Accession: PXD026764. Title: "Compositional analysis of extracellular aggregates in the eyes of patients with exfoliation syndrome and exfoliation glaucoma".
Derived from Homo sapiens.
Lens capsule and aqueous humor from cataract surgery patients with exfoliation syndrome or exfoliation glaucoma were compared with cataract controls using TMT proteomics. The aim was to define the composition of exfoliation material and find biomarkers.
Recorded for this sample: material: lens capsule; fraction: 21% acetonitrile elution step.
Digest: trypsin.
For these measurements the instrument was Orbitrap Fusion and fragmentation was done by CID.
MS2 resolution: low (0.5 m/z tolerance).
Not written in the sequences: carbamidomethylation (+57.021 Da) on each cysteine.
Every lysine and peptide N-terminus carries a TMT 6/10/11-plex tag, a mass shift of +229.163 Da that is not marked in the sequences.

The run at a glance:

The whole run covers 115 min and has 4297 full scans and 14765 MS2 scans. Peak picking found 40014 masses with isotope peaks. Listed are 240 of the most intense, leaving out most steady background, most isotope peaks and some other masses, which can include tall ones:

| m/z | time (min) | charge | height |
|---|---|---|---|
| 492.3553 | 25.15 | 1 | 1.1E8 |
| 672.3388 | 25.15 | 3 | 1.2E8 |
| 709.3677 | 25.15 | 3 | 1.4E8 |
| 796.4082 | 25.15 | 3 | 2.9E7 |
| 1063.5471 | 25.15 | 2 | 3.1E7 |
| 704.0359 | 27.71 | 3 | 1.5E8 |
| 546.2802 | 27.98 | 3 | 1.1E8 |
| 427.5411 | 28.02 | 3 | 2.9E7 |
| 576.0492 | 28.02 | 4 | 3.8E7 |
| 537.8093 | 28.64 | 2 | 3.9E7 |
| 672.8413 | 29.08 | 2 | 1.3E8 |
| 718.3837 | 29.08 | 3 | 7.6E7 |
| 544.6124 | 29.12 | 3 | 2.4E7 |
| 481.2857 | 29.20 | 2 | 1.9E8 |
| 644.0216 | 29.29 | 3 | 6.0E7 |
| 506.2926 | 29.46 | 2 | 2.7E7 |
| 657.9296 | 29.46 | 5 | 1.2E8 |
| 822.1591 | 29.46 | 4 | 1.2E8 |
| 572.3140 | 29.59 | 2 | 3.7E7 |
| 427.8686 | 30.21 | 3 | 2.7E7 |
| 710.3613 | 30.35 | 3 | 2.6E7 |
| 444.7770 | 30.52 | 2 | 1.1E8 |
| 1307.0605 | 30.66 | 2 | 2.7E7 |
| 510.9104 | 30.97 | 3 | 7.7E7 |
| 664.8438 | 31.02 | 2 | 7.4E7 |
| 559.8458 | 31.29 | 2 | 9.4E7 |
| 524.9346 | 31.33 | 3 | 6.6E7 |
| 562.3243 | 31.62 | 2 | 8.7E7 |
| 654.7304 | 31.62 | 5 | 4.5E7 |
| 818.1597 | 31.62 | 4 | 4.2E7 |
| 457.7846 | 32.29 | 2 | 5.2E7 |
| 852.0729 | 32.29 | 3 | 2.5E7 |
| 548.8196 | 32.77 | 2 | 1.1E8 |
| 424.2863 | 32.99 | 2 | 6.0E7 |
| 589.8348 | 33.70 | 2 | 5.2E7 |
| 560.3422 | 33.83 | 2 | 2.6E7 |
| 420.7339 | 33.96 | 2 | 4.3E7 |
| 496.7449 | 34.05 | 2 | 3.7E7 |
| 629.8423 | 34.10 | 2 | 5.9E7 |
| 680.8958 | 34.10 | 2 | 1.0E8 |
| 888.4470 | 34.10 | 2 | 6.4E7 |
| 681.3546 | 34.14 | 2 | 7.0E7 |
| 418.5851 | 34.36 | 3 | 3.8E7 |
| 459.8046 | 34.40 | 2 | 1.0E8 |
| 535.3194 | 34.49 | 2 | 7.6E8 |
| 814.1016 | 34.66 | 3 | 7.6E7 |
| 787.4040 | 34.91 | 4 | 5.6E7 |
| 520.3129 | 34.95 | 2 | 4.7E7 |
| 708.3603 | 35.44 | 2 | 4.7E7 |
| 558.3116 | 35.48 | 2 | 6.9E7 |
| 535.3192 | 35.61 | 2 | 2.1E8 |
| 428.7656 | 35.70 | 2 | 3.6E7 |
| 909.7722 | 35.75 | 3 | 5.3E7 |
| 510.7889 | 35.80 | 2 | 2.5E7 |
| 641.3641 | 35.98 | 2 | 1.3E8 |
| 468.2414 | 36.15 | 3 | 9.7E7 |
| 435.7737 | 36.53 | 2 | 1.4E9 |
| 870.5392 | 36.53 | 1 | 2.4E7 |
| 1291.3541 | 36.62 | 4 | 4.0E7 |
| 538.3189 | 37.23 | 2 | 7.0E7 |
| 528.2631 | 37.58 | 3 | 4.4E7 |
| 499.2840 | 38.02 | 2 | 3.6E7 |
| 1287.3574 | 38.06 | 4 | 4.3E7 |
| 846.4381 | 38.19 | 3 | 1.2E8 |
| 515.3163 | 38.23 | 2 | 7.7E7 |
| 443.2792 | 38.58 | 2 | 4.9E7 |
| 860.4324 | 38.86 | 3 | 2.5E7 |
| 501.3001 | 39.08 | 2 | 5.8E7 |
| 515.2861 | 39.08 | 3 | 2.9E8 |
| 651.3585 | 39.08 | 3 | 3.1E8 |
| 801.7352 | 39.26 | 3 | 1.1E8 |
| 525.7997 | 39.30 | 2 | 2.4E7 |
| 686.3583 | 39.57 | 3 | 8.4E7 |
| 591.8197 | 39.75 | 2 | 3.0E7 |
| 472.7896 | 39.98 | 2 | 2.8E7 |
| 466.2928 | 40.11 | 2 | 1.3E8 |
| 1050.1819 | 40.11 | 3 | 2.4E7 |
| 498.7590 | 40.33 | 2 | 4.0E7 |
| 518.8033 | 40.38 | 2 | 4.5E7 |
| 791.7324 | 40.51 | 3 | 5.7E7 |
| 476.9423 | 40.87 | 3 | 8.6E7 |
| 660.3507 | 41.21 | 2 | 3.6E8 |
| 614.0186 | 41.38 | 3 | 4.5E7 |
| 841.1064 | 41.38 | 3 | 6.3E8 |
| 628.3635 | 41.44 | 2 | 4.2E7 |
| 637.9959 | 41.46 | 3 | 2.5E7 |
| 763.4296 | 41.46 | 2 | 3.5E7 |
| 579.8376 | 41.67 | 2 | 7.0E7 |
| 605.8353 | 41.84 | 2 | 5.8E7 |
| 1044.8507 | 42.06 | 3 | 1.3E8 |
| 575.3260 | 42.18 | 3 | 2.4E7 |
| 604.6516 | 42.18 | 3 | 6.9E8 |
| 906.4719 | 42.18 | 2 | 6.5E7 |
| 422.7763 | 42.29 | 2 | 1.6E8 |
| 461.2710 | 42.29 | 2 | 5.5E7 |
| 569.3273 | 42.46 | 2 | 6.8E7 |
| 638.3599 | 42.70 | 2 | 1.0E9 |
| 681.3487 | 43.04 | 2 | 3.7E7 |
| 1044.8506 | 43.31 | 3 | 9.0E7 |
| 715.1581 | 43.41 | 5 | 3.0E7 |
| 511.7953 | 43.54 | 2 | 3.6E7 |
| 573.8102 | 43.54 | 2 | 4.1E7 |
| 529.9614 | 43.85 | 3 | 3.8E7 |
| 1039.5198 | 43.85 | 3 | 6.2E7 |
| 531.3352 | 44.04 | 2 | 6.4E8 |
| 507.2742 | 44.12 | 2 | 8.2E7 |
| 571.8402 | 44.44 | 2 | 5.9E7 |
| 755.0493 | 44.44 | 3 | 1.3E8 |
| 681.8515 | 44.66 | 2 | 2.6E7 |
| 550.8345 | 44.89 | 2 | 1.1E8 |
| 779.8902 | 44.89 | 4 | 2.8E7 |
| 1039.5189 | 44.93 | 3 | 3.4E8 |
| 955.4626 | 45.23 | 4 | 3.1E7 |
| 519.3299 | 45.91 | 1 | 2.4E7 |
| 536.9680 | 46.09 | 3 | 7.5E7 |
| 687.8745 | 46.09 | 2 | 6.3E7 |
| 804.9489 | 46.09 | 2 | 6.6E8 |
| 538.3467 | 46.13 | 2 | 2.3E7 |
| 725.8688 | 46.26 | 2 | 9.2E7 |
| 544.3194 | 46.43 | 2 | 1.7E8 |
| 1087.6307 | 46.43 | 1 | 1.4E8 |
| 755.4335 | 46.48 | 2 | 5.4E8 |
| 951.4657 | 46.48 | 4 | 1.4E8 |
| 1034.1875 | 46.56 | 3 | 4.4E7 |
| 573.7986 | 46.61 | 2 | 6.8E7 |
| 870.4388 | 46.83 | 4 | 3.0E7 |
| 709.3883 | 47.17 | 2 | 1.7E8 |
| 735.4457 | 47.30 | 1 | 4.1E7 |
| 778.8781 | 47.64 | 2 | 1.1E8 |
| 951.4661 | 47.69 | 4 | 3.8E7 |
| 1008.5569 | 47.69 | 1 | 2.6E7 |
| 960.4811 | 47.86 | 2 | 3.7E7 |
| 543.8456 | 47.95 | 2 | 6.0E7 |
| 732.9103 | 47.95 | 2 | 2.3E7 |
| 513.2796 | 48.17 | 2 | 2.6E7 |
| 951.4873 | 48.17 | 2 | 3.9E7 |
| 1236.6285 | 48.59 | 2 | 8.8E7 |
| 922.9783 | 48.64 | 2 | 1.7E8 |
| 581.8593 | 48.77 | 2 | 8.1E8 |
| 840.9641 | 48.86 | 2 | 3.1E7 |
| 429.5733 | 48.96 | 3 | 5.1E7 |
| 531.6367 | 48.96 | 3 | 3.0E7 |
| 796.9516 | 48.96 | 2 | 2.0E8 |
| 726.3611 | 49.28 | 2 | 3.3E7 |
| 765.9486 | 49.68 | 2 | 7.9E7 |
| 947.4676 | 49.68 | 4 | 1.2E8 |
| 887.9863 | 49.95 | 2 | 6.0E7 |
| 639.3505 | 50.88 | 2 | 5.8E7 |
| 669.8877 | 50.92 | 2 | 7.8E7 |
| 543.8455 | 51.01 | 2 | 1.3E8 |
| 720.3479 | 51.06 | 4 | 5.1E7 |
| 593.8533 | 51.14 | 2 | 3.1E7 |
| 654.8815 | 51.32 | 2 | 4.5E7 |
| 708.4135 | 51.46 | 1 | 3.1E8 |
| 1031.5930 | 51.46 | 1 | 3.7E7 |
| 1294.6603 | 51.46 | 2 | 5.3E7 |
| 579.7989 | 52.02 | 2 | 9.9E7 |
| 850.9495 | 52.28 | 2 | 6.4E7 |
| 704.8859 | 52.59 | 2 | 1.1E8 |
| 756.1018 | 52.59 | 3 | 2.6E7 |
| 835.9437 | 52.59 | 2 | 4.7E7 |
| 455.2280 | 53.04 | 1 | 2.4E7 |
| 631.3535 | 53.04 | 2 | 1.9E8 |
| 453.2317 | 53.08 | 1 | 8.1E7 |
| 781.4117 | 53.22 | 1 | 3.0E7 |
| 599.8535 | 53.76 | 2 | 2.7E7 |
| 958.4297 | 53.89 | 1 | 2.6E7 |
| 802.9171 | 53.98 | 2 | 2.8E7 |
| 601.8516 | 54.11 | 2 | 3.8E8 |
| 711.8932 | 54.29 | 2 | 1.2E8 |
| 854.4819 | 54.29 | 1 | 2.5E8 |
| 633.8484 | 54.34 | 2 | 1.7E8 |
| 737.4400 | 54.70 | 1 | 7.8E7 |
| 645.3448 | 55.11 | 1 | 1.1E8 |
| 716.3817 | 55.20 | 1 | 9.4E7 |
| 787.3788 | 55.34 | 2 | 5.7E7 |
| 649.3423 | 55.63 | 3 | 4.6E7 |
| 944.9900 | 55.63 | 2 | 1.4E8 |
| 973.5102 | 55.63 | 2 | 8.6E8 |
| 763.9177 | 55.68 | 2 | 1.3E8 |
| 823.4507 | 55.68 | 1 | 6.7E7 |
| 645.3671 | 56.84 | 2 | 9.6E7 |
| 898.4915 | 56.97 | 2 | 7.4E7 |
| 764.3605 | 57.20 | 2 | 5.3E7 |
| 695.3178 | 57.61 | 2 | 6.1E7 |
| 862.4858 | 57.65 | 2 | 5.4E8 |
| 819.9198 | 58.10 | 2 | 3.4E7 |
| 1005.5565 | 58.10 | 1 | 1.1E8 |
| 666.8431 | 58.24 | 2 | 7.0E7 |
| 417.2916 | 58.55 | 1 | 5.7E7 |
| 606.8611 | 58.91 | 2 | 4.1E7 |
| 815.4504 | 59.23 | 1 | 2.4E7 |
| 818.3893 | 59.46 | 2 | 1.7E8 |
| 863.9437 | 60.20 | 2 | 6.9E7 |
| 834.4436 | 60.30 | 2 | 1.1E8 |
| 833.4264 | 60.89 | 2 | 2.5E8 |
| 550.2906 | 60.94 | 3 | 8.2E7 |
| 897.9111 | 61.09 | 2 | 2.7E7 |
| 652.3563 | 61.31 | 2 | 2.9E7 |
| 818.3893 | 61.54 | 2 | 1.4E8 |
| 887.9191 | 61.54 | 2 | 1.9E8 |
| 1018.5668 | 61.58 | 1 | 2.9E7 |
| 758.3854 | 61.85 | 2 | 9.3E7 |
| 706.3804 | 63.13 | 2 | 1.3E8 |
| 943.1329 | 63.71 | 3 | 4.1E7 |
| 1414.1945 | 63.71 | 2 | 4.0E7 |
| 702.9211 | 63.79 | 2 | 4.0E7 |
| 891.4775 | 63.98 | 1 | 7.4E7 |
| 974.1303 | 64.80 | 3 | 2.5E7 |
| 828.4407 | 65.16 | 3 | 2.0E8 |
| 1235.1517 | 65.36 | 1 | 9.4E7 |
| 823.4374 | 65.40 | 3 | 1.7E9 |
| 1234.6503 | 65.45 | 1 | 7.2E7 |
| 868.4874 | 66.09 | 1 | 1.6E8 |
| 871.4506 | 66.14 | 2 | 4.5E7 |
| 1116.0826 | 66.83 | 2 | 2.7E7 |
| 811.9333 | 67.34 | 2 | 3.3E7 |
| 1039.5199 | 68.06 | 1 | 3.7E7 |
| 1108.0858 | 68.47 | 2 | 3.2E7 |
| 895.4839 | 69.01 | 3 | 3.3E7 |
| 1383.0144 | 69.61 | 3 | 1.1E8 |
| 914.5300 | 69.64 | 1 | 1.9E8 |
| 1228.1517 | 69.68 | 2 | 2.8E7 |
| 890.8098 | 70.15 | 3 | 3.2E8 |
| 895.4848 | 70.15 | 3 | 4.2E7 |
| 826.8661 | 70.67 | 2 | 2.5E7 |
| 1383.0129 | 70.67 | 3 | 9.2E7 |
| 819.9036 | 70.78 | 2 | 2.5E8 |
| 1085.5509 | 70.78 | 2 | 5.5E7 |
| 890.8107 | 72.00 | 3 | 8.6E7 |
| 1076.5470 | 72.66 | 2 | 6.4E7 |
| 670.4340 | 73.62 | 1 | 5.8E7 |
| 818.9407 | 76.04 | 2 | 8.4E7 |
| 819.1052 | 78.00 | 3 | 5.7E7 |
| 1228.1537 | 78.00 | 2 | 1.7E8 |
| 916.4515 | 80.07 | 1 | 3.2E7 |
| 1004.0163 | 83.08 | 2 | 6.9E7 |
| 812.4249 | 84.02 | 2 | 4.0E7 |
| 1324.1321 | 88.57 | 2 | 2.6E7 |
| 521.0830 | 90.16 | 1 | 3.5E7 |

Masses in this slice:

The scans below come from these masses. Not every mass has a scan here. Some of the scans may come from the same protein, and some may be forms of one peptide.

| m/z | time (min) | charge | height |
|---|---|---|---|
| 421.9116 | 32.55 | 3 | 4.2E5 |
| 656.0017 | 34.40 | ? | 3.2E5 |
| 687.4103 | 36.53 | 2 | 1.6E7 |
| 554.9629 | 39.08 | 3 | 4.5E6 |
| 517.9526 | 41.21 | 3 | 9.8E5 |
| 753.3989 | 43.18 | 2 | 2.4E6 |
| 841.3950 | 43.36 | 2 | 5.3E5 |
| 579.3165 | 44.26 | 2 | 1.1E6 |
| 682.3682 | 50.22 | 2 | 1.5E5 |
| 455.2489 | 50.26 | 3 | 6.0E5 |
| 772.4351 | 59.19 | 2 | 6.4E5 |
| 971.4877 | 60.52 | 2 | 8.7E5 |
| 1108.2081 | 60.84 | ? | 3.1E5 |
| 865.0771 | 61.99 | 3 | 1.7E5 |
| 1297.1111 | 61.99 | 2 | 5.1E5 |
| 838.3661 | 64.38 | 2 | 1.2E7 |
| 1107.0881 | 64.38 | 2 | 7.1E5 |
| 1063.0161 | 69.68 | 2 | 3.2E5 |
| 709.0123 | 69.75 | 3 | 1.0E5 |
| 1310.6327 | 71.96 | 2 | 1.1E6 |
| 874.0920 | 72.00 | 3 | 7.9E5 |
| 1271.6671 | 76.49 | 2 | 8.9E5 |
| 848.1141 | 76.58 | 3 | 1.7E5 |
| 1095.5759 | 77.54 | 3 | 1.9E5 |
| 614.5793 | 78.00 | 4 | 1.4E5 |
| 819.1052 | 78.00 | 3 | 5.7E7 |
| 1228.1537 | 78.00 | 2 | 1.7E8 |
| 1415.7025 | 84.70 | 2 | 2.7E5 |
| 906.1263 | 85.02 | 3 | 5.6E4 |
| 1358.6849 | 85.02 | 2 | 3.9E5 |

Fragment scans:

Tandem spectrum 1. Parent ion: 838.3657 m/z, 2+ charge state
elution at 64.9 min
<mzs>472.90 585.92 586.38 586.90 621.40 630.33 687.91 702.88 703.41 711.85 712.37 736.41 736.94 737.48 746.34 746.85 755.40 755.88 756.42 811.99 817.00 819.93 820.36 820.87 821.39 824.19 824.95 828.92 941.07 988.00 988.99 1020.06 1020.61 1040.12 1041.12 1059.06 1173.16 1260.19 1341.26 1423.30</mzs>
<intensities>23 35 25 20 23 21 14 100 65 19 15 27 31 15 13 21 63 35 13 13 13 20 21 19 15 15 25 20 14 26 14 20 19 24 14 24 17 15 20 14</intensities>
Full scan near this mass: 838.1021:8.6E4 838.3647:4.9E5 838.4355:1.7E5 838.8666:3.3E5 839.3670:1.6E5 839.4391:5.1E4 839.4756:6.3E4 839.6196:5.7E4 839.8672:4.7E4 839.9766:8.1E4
Sequences that fit:
1. GTCNYYANSYSF, 0.75
2. something else, 0.25
Peaks accounted for:
687.91,y6
824.95,b5
828.92,prec-H2O++
988.00,b6
988.99,b6 M+1
1059.06,b7
1173.16,b8
1260.19,b9
1423.30,b10

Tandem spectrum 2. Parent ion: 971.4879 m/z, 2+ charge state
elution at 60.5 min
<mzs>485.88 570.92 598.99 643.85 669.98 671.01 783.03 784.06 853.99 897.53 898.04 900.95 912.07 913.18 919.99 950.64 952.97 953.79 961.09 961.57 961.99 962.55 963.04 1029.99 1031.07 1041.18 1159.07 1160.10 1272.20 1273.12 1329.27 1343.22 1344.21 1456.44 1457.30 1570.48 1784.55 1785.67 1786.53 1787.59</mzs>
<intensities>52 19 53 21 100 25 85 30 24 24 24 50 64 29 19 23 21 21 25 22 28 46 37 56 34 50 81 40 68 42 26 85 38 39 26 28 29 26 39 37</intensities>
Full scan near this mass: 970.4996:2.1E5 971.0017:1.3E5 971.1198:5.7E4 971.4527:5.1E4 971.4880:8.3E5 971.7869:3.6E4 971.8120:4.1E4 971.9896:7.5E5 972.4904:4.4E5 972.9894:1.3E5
Sequences that fit:
1. GAQLAIEECQYQFR, 0.99
Peaks accounted for:
485.88,b3
570.92,a4 or y8-H2O++
598.99,b4
669.98,b5
671.01,b5 M+1
783.03,b6
784.06,b6 M+1
900.95,y6
912.07,b7
913.18,b7 M+1
962.55,prec-H2O++
1029.99,y7
1031.07,y7 M+1
1041.18,b8
1159.07,y8
1160.10,y8 M+1
1272.20,y9
1273.12,y9 M+1
1329.27,b10
1343.22,y10
1344.21,y10 M+1
1456.44,y11
1457.30,y11 M+1

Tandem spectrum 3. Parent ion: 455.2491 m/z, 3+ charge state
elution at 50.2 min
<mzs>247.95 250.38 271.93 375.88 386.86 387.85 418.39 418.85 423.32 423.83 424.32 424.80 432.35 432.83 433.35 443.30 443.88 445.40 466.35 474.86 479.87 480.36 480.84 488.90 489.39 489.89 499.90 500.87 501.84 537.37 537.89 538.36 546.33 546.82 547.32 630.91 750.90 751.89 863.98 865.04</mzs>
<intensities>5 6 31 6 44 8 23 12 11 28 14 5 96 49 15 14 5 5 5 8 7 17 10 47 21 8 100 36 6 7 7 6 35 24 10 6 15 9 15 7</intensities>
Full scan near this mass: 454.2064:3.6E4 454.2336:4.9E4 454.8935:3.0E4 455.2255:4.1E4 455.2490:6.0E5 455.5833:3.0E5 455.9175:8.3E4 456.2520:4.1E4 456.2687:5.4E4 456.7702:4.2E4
Sequences that fit:
1. RLLCESSNR, 0.90
Peaks accounted for:
250.38,b2++
386.86,b4++
424.32,y7-H2O++
480.84,y8-H2O++

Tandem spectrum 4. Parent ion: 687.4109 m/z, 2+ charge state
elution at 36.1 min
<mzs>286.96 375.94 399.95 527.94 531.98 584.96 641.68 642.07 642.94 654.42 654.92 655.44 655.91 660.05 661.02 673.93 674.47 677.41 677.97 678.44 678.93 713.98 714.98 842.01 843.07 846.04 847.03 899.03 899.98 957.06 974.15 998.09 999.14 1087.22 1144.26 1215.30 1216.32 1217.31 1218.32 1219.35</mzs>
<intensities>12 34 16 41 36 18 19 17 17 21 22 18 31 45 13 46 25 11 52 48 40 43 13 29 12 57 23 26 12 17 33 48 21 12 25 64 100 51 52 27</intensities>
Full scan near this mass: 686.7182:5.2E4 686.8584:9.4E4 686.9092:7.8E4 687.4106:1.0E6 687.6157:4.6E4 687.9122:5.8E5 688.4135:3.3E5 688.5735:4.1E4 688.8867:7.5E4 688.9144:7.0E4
Sequences that fit:
1. GLQGEQGVK, 0.99
Peaks accounted for:
286.96,b1
375.94,y1
399.95,b2
527.94,b3
531.98,y3
584.96,b4
642.07,y4-H2O
642.94,y4-NH3
660.05,y4
661.02,y4 M+1
677.97,prec-H2O++
713.98,b5
714.98,b5 M+1
842.01,b6
843.07,b6 M+1
846.04,y6
847.03,y6 M+1
899.03,b7
899.98,b7 M+1
957.06,y7-NH3
974.15,y7
998.09,b8
999.14,b8 M+1
1087.22,y8

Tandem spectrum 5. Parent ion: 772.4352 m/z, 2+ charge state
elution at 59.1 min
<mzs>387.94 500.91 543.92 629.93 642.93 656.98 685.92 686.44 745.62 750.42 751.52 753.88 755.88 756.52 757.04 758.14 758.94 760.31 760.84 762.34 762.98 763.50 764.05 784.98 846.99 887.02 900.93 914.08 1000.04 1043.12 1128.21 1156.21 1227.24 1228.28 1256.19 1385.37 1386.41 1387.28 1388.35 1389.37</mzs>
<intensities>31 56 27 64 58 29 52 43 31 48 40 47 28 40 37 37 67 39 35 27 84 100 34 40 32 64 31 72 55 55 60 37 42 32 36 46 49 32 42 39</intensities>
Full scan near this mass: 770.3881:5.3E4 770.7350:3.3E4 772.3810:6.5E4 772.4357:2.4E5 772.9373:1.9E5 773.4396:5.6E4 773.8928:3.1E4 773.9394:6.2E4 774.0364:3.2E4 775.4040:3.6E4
Sequences that fit:
1. SALEEQLQQIR, 0.99
Peaks accounted for:
387.94,b2
500.91,b3
543.92,y4
629.93,b4
656.98,y5
758.94,b5
762.98,prec-H2O++
784.98,y6
887.02,b6
914.08,y7
1043.12,y8
1128.21,b8
1156.21,y9
1227.24,y10
1228.28,y10 M+1
1256.19,b9

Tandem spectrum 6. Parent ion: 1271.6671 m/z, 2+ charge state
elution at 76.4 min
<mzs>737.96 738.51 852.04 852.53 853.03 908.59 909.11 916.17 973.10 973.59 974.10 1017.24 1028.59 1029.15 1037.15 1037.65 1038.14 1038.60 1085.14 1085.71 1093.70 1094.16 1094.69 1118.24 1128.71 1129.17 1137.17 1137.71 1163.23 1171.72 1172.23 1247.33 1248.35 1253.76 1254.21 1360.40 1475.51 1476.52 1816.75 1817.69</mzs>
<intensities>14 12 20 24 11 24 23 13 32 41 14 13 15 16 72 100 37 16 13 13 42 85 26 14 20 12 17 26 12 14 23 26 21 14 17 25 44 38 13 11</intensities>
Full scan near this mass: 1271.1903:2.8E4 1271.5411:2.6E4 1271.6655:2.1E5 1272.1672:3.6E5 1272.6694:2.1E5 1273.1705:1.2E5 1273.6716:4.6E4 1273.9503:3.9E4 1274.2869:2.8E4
Sequences that fit:
1. SKELTTEIDNNIEQISSY, 0.99
Peaks accounted for:
916.17,b4
973.59,b13++
1017.24,b5
1037.65,b14++
1094.16,b15++
1118.24,b6
1247.33,b7
1248.35,b7 M+1
1360.40,b8
1475.51,b9
1476.52,b9 M+1
1816.75,b12
1817.69,b12 M+1

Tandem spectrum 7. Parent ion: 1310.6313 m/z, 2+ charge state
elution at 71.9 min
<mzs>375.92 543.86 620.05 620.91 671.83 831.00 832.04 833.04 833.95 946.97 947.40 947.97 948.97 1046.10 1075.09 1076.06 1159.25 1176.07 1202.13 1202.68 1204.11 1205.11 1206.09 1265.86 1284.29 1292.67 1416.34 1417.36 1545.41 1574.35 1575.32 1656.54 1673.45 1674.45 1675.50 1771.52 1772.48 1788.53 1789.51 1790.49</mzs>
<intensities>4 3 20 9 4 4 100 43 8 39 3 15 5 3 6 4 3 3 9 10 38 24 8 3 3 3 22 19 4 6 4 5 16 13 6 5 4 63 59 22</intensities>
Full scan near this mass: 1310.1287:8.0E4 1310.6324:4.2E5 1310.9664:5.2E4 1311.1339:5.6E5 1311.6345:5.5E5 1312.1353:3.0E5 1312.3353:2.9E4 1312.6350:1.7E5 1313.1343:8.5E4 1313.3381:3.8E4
Sequences that fit:
1. QWQCDQEPCLVDPDMIK, 0.99
Peaks accounted for:
375.92,y1
543.86,b2
620.05,y3
620.91,y3 M+1
832.04,b4 or y5
947.40,y6
1046.10,y7
1075.09,b6
1076.06,b6 M+1
1159.25,y8
1176.07,a7
1204.11,b7
1205.11,b7 M+1
1284.29,b8-NH3
1416.34,y10
1417.36,y10 M+1
1545.41,y11
1574.35,b10
1575.32,b10 M+1
1673.45,b11 or y12
1788.53,y13
1789.51,y13 M+1

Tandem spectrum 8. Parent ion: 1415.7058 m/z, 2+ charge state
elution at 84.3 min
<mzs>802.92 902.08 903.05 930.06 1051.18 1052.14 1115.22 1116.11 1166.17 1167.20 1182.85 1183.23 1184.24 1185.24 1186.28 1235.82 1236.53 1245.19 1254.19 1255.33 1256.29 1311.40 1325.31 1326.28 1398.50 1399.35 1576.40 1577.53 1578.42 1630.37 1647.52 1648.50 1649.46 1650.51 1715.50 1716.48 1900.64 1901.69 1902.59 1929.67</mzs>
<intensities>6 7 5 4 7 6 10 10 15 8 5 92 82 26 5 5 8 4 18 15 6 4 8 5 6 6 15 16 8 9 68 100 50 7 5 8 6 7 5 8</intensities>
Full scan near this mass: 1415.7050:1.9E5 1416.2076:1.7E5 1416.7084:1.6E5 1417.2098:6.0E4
Sequences that fit:
1. NVSTGDVNVEM[Oxidation]NAAPGVDLTQLLNN, 0.75
2. something else, 0.25
Peaks accounted for:
802.92,b6
902.08,b7
903.05,b7 M+1
930.06,y8
1115.22,b9
1166.17,y11-NH3
1167.20,y11-NH3 M+1
1183.23,y11
1184.24,y11 M+1
1254.19,y12
1255.33,y12 M+1
1325.31,y13
1326.28,y13 M+1
1576.40,b13
1577.53,b13 M+1
1630.37,b14-NH3
1647.52,b14
1715.50,y16
1716.48,a15
1900.64,b17
1901.69,b17 M+1

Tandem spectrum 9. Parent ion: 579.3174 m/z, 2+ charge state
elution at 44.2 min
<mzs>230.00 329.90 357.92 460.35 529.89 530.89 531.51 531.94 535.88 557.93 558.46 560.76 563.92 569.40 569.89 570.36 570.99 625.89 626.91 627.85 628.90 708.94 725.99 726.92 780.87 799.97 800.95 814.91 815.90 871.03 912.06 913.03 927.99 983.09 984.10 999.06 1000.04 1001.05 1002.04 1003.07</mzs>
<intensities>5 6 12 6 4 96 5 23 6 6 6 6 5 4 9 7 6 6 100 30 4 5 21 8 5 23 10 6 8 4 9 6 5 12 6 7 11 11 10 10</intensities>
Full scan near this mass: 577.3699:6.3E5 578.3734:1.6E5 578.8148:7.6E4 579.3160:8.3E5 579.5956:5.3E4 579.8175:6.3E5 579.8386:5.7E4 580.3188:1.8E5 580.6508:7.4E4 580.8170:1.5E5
Sequences that fit:
1. GAPGDVWAR, 0.95
Peaks accounted for:
329.90,a2
357.92,b2
530.89,y4
569.89,prec-H2O++
626.91,b5
627.85,b5 M+1
725.99,b6
726.92,b6 M+1
799.97,y7
800.95,y7 M+1
871.03,y8
912.06,b7
913.03,b7 M+1
983.09,b8
984.10,b8 M+1

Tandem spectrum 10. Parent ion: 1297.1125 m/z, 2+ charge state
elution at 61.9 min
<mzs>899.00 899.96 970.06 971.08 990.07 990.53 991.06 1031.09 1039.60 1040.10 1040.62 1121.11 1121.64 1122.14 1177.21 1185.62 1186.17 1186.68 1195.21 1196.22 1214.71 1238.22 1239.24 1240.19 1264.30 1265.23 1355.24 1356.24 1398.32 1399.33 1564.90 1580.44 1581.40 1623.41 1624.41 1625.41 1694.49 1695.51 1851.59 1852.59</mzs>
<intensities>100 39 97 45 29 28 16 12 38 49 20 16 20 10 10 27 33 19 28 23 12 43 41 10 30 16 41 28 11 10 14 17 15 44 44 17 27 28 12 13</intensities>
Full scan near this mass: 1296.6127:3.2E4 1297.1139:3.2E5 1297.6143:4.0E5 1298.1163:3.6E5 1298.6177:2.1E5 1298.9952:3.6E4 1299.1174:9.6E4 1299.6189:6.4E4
Sequences that fit:
1. HSQTTDAPQCPQGTLQVYEGF, 0.99
Peaks accounted for:
899.00,b6
899.96,b6 M+1
970.06,b7
971.08,b7 M+1
1039.60,b17++
1177.21,b9-H2O
1195.21,b9
1196.22,b9 M+1
1238.22,y11
1239.24,y11 M+1
1355.24,b10
1356.24,b10 M+1
1398.32,y12
1399.33,y12 M+1
1580.44,b12
1581.40,b12 M+1
1623.41,y14
1624.41,y14 M+1
1694.49,y15
1695.51,y15 M+1
1851.59,b15
1852.59,b15 M+1

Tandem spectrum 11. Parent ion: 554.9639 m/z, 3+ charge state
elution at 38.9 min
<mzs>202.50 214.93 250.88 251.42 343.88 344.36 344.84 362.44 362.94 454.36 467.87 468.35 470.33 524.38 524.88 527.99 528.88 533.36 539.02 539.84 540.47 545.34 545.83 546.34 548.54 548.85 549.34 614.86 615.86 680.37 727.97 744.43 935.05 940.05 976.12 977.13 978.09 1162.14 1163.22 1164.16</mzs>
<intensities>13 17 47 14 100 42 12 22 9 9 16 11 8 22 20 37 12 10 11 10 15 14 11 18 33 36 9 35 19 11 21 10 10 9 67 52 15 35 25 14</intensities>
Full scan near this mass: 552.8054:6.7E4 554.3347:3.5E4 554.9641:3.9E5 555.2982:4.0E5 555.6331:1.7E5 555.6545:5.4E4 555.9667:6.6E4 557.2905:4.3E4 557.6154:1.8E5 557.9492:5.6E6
Sequences that fit:
1. RN[Deamidated]AN[Deamidated]TFISPQQR, 0.85
2. something else, 0.15
Peaks accounted for:
250.88,b2++
343.88,b4++
467.87,b6++
524.38,b7++
527.99,y4
528.88,y4 M+1
546.34,y9++
548.85,prec-H2O+++
614.86,y5
680.37,b10++
727.97,y6
744.43,b11++
935.05,b6
976.12,y8
977.13,y8 M+1
1162.14,y10
1163.22,y10 M+1

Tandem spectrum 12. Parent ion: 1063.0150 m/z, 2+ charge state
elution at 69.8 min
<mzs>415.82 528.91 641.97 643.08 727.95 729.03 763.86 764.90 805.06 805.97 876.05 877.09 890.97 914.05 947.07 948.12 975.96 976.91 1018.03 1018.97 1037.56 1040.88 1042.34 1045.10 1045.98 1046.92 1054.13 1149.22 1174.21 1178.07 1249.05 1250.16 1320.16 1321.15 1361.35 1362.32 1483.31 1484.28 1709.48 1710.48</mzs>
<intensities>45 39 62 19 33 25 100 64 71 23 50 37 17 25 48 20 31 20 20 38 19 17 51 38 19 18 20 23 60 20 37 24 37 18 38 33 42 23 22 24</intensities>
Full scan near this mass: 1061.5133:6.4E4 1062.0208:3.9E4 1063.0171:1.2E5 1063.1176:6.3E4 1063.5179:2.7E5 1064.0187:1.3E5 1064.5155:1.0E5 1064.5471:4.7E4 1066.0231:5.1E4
Sequences that fit:
1. ADLLYAADSPDFCAPNR, 0.99
Peaks accounted for:
415.82,b2
528.91,b3
641.97,b4
643.08,b4 M+1
763.86,y6
764.90,y6 M+1
805.06,b5
805.97,b5 M+1
876.05,b6
947.07,b7
948.12,b7 M+1
975.96,y8
976.91,y8 M+1
1149.22,b9
1178.07,y10
1249.05,y11
1250.16,y11 M+1
1320.16,y12
1321.15,y12 M+1
1361.35,b11
1362.32,b11 M+1
1483.31,y13
1484.28,y13 M+1
1709.48,y15
1710.48,y15 M+1

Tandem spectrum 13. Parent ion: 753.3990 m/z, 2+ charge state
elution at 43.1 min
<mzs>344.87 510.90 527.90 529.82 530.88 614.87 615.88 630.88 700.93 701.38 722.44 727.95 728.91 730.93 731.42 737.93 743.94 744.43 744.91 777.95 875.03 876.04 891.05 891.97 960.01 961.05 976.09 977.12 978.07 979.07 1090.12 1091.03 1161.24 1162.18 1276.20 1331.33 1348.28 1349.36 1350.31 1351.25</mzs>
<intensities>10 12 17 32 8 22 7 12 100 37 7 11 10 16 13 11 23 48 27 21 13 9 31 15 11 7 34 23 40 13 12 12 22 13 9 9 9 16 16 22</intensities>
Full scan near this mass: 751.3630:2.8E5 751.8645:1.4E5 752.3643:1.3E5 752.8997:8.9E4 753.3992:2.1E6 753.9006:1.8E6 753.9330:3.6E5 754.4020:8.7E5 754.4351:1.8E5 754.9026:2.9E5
Relative to scan 11, the neutral mass is about 157.09 Da lighter. The peaks in common include scan 11's y4, y5, y6 and y8. Shifted by that mass: scan 11's b6 to 777.95 (b5 here).
Sequences that fit:
1. N[Deamidated]ANTFISPQQR, 0.90
2. NAN[Deamidated]TFISPQQR, 0.05
The peaks do not settle the modification site.
Fragments explained for the leading candidate:
344.87,b1
510.90,y4-NH3
527.90,y4
529.82,b3
530.88,b3 M+1
614.87,y5
615.88,y5 M+1
630.88,b4
727.95,y6
743.94,prec-H2O++
777.95,b5
875.03,y7
876.04,y7 M+1
891.05,b6
891.97,b6 M+1
960.01,b7-H2O
976.09,y8
977.12,y8 M+1
978.07,b7
979.07,b7 M+1
1090.12,y9
1161.24,y10
1162.18,y10 M+1
1331.33,b10

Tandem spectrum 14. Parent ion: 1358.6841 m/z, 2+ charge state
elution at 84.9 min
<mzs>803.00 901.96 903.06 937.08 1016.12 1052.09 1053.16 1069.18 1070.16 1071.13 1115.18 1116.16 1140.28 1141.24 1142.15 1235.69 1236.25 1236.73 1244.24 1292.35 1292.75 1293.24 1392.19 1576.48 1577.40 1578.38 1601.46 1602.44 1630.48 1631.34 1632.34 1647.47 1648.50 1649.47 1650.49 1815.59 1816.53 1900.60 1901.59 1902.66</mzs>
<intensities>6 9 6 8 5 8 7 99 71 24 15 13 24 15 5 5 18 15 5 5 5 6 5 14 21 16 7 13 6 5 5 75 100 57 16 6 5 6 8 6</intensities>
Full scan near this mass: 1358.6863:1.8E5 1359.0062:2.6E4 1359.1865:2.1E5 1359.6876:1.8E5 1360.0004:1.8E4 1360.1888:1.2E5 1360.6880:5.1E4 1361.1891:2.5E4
Sequences that fit:
1. NVSTGDVNVEM[Oxidation]NAAPGVDLTQLLN, 0.85
2. something else, 0.15
Peaks accounted for:
803.00,b6
1016.12,b8
1069.18,y10
1070.16,y10 M+1
1115.18,b9
1116.16,b9 M+1
1140.28,y11
1141.24,y11 M+1
1244.24,b10
1576.48,b13
1601.46,y15
1630.48,b14-NH3
1631.34,b14-NH3 M+1
1647.47,b14
1900.60,b17
1901.59,b17 M+1

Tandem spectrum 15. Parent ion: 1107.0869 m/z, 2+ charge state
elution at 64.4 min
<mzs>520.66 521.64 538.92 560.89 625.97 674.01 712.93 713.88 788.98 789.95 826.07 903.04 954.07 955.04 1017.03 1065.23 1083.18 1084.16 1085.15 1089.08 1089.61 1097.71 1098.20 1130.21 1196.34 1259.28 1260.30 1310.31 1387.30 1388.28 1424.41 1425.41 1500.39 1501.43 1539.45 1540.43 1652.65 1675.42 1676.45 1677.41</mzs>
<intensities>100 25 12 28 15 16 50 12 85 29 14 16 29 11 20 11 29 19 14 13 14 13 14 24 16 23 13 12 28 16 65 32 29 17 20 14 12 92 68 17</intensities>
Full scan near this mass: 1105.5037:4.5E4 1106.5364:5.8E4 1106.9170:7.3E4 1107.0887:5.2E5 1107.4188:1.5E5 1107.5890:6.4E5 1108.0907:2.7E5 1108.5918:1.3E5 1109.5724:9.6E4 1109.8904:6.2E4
Sequences that fit:
1. TTEIDNNIEQISSYK, 0.99
Peaks accounted for:
538.92,y2
560.89,b3
625.97,y3
674.01,b4
712.93,y4
713.88,y4 M+1
788.98,b5
789.95,b5 M+1
826.07,y5
903.04,b6
954.07,y6
955.04,y6 M+1
1017.03,b7
1065.23,y7-H2O
1083.18,y7
1084.16,y7 M+1
1097.71,prec-H2O++
1130.21,b8
1196.34,y8
1259.28,b9
1260.30,b9 M+1
1310.31,y9
1387.30,b10
1388.28,b10 M+1
1424.41,y10
1425.41,y10 M+1
1500.39,b11
1501.43,b11 M+1
1539.45,y11
1540.43,y11 M+1
1652.65,y12

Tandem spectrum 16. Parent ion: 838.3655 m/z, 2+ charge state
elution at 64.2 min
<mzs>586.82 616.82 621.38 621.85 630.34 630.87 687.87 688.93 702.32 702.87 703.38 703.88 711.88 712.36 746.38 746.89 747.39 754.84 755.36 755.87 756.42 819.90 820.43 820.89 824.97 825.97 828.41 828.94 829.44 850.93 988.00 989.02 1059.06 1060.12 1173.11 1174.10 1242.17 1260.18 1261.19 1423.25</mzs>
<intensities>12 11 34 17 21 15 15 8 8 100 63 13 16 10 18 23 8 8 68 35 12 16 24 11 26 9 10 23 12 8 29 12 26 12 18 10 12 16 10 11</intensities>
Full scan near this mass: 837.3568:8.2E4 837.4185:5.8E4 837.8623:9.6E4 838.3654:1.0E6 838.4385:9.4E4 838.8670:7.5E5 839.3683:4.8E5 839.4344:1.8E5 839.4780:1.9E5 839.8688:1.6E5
Sequences that fit:
1. GTCNYYANSYSF, 0.99
Peaks accounted for:
616.82,y5
687.87,y6
688.93,y6 M+1
824.97,b5
825.97,b5 M+1
828.94,prec-H2O++
850.93,y7
988.00,b6
989.02,b6 M+1
1059.06,b7
1060.12,b7 M+1
1173.11,b8
1174.10,b8 M+1
1242.17,b9-H2O
1260.18,b9
1261.19,b9 M+1
1423.25,b10

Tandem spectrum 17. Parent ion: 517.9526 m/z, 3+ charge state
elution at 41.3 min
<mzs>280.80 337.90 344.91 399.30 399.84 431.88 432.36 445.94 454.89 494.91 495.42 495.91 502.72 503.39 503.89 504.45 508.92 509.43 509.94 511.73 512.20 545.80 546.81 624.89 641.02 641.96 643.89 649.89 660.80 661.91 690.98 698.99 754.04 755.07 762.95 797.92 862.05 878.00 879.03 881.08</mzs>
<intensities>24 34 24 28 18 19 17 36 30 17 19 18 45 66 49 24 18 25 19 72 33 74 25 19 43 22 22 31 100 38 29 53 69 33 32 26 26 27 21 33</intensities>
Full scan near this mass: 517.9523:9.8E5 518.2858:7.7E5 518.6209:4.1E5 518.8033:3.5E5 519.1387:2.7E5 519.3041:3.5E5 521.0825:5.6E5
Sequences that fit:
1. ALVQLHN[Deamidated]NEAGR, 0.65
2. ALVQLHNN[Deamidated]EAGR, 0.25
The peaks do not settle the modification site.
Fragments explained for the leading candidate:
399.30,y7++
431.88,y4
445.94,b6++
503.39,b7++
511.73,prec-H2O+++
545.80,y5
546.81,y5 M+1
624.89,b9++
641.02,b4
641.96,b4 M+1
643.89,y6-NH3
660.80,y6 or b10++
754.04,b5
755.07,b5 M+1
797.92,y7

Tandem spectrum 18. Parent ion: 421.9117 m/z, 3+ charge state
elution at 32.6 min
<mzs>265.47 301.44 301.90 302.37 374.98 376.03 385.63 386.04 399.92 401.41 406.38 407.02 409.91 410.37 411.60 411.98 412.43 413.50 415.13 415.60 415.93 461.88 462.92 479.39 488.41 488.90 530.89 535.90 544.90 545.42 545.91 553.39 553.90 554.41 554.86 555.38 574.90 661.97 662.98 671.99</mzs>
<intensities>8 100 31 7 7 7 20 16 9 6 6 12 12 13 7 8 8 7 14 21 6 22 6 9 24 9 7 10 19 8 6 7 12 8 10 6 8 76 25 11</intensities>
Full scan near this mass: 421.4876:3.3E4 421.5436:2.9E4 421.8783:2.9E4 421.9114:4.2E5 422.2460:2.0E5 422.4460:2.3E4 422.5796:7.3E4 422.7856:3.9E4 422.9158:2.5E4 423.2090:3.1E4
Sequences that fit:
1. RTDSLSSLR, 0.98
Peaks accounted for:
301.44,b3++
374.98,y3
386.04,b1
401.41,b5++
461.88,y4
462.92,y4 M+1
488.41,b7++
544.90,b8++
661.97,y6
662.98,y6 M+1

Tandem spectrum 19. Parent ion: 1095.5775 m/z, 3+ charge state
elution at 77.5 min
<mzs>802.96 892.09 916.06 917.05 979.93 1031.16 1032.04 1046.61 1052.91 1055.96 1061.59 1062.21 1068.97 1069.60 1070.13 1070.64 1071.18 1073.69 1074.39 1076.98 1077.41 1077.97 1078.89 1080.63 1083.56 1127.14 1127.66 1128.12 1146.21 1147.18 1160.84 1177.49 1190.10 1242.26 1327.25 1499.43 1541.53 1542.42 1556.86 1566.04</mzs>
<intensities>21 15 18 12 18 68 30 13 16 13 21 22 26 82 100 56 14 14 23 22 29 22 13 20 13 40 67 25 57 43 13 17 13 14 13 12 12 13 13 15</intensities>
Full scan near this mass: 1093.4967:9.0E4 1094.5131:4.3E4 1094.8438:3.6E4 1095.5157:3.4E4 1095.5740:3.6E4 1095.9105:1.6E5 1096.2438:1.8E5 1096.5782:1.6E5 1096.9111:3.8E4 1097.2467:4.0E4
Sequences that fit:
1. ELTTEIDN[Deamidated]NIEQISSYKSEITELR, 0.65
2. ELTTEIDNN[Deamidated]IEQISSYKSEITELR, 0.05
3. something else, 0.30
The peaks do not settle the modification site.
Fragments explained for the leading candidate:
802.96,b5
892.09,y13++
916.06,b6 or b14++
1031.16,b7
1032.04,b7 M+1
1070.13,y16++
1127.66,y17++
1146.21,b8
1147.18,b8 M+1
1242.26,b9-H2O
1327.25,b19++
1499.43,b22++
1541.53,y11
1542.42,y11 M+1

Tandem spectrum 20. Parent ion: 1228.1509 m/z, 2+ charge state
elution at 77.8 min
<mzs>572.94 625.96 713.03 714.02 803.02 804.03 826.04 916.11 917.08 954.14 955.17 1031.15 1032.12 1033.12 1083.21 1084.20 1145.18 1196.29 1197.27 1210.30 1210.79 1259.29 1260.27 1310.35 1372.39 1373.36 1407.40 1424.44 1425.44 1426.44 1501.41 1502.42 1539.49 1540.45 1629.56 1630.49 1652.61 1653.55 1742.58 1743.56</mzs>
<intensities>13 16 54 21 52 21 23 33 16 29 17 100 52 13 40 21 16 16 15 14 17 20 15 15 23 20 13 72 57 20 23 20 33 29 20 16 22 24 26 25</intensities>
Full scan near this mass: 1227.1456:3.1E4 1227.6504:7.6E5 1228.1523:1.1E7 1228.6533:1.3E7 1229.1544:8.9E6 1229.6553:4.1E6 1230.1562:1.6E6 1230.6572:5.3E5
Compared with scan 15, this peptide measures about 242.13 Da heavier. Recurring here: scan 15's y5, y6, y7, y8, y9, y10, y11 and y12. Shifted by that mass: scan 15's b3 to 803.02 (b5 here), b4 to 916.11 (b6 here), b5 to 1031.15 (b7 here), b6 to 1145.18 (b8 here), b7 to 1259.29 (b9 here).
Sequences that fit:
1. ELTTEIDNNIEQISSYK, 0.99
Peaks accounted for:
572.94,b3
625.96,y3
713.03,y4
714.02,y4 M+1
803.02,b5
804.03,b5 M+1
826.04,y5
916.11,b6
917.08,b6 M+1
954.14,y6
955.17,y6 M+1
1031.15,b7
1032.12,b7 M+1
1083.21,y7
1084.20,y7 M+1
1145.18,b8
1196.29,y8
1197.27,y8 M+1
1259.29,b9
1260.27,b9 M+1
1310.35,y9
1372.39,b10
1373.36,b10 M+1
1407.40,y10-NH3
1424.44,y10
1425.44,y10 M+1
1501.41,b11
1502.42,b11 M+1
1539.49,y11
1540.45,y11 M+1
1629.56,b12
1630.49,b12 M+1
1652.61,y12
1653.55,y12 M+1
1742.58,b13
1743.56,b13 M+1

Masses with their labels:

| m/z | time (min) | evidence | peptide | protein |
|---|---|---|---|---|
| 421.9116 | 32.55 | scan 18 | RTDSLSSLR | CRYBB2 |
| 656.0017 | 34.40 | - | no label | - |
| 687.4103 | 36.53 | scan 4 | GLQGEQGVK | COL4A5 |
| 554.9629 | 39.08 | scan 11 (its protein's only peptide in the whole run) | RN[Deamidated]AN[Deamidated]TFISPQQR | MGP (rests on one peptide) |
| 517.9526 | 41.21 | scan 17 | ALVQLHN[Deamidated]NEAGR (site uncertain) | WNT6 |
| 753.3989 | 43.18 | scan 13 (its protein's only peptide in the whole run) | N[Deamidated]ANTFISPQQR (site uncertain) | MGP (rests on one peptide) |
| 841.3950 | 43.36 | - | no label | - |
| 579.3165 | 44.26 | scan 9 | GAPGDVWAR | B3GALT6 |
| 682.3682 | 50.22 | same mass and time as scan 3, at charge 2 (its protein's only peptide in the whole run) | RLLCESSNR | ALS2 (rests on one peptide) |
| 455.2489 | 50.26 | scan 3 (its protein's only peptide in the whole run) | RLLCESSNR | ALS2 (rests on one peptide) |
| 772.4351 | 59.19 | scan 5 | SALEEQLQQIR | KRT10 (or a close relative), a contaminant |
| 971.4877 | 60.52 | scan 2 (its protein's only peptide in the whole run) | GAQLAIEECQYQFR | WNT4 (rests on one peptide) |
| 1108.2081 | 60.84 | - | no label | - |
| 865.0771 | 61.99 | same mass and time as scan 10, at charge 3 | HSQTTDAPQCPQGTLQVYEGF | COL4A5 |
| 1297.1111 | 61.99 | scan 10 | HSQTTDAPQCPQGTLQVYEGF | COL4A5 |
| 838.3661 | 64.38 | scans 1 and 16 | GTCNYYANSYSF | COL4A5 |
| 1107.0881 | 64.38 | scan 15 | TTEIDNNIEQISSYK | KRT10 (or a close relative), a contaminant |
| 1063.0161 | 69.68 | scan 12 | ADLLYAADSPDFCAPNR | WNT6 |
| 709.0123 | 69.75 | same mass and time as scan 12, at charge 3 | ADLLYAADSPDFCAPNR | WNT6 |
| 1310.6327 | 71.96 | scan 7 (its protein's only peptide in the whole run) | QWQCDQEPCLVDPDMIK | TINAGL1 (rests on one peptide) |
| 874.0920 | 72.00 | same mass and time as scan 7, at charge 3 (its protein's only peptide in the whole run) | QWQCDQEPCLVDPDMIK | TINAGL1 (rests on one peptide) |
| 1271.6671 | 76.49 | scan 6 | SKELTTEIDNNIEQISSY | KRT10 (or a close relative), a contaminant |
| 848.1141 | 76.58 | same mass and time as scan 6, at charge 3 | SKELTTEIDNNIEQISSY | KRT10 (or a close relative), a contaminant |
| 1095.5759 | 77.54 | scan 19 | ELTTEIDN[Deamidated]NIEQISSYKSEITELR (uncertain) | KRT10 (or a close relative), a contaminant, if the peptide is right |
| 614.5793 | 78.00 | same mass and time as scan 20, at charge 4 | ELTTEIDNNIEQISSYK | KRT10 (or a close relative), a contaminant |
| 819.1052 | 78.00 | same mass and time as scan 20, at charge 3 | ELTTEIDNNIEQISSYK | KRT10 (or a close relative), a contaminant |
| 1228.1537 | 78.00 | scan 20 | ELTTEIDNNIEQISSYK | KRT10 (or a close relative), a contaminant |
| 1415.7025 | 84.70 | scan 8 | NVSTGDVNVEM[Oxidation]NAAPGVDLTQLLNN (uncertain) | KRT10 (or a close relative), a contaminant, if the peptide is right |
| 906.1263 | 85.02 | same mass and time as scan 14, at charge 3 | NVSTGDVNVEM[Oxidation]NAAPGVDLTQLLN | KRT10 (or a close relative), a contaminant |
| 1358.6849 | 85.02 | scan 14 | NVSTGDVNVEM[Oxidation]NAAPGVDLTQLLN | KRT10 (or a close relative), a contaminant |

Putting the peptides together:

- Scans 4, 10 and 16: 3 peptides of Collagen alpha-5(IV) chain (COL4A5, P29400). These scans cover residues 466-474, 1467-1487 and 1636-1647 of its 1685 residues. Scan 1 may belong here too.
- Scans 5, 6, 14, 15 and 20: 5 peptides of Keratin, type I cytoskeletal 10 (KRT10, P13645), a common contaminant. These scans cover residues 296-319, 344-362 and 412-422 of its 584 residues. Scans 8 and 19 may belong here too.
- Scans 11 and 13: 2 peptides of Matrix Gla protein (MGP, P08493). These scans cover residues 38-49 of its 103 residues.
- Scans 12 and 17: 2 peptides of Protein Wnt-6 (WNT6, Q9Y6F9). These scans cover residues 200-211 and 282-298 of its 365 residues.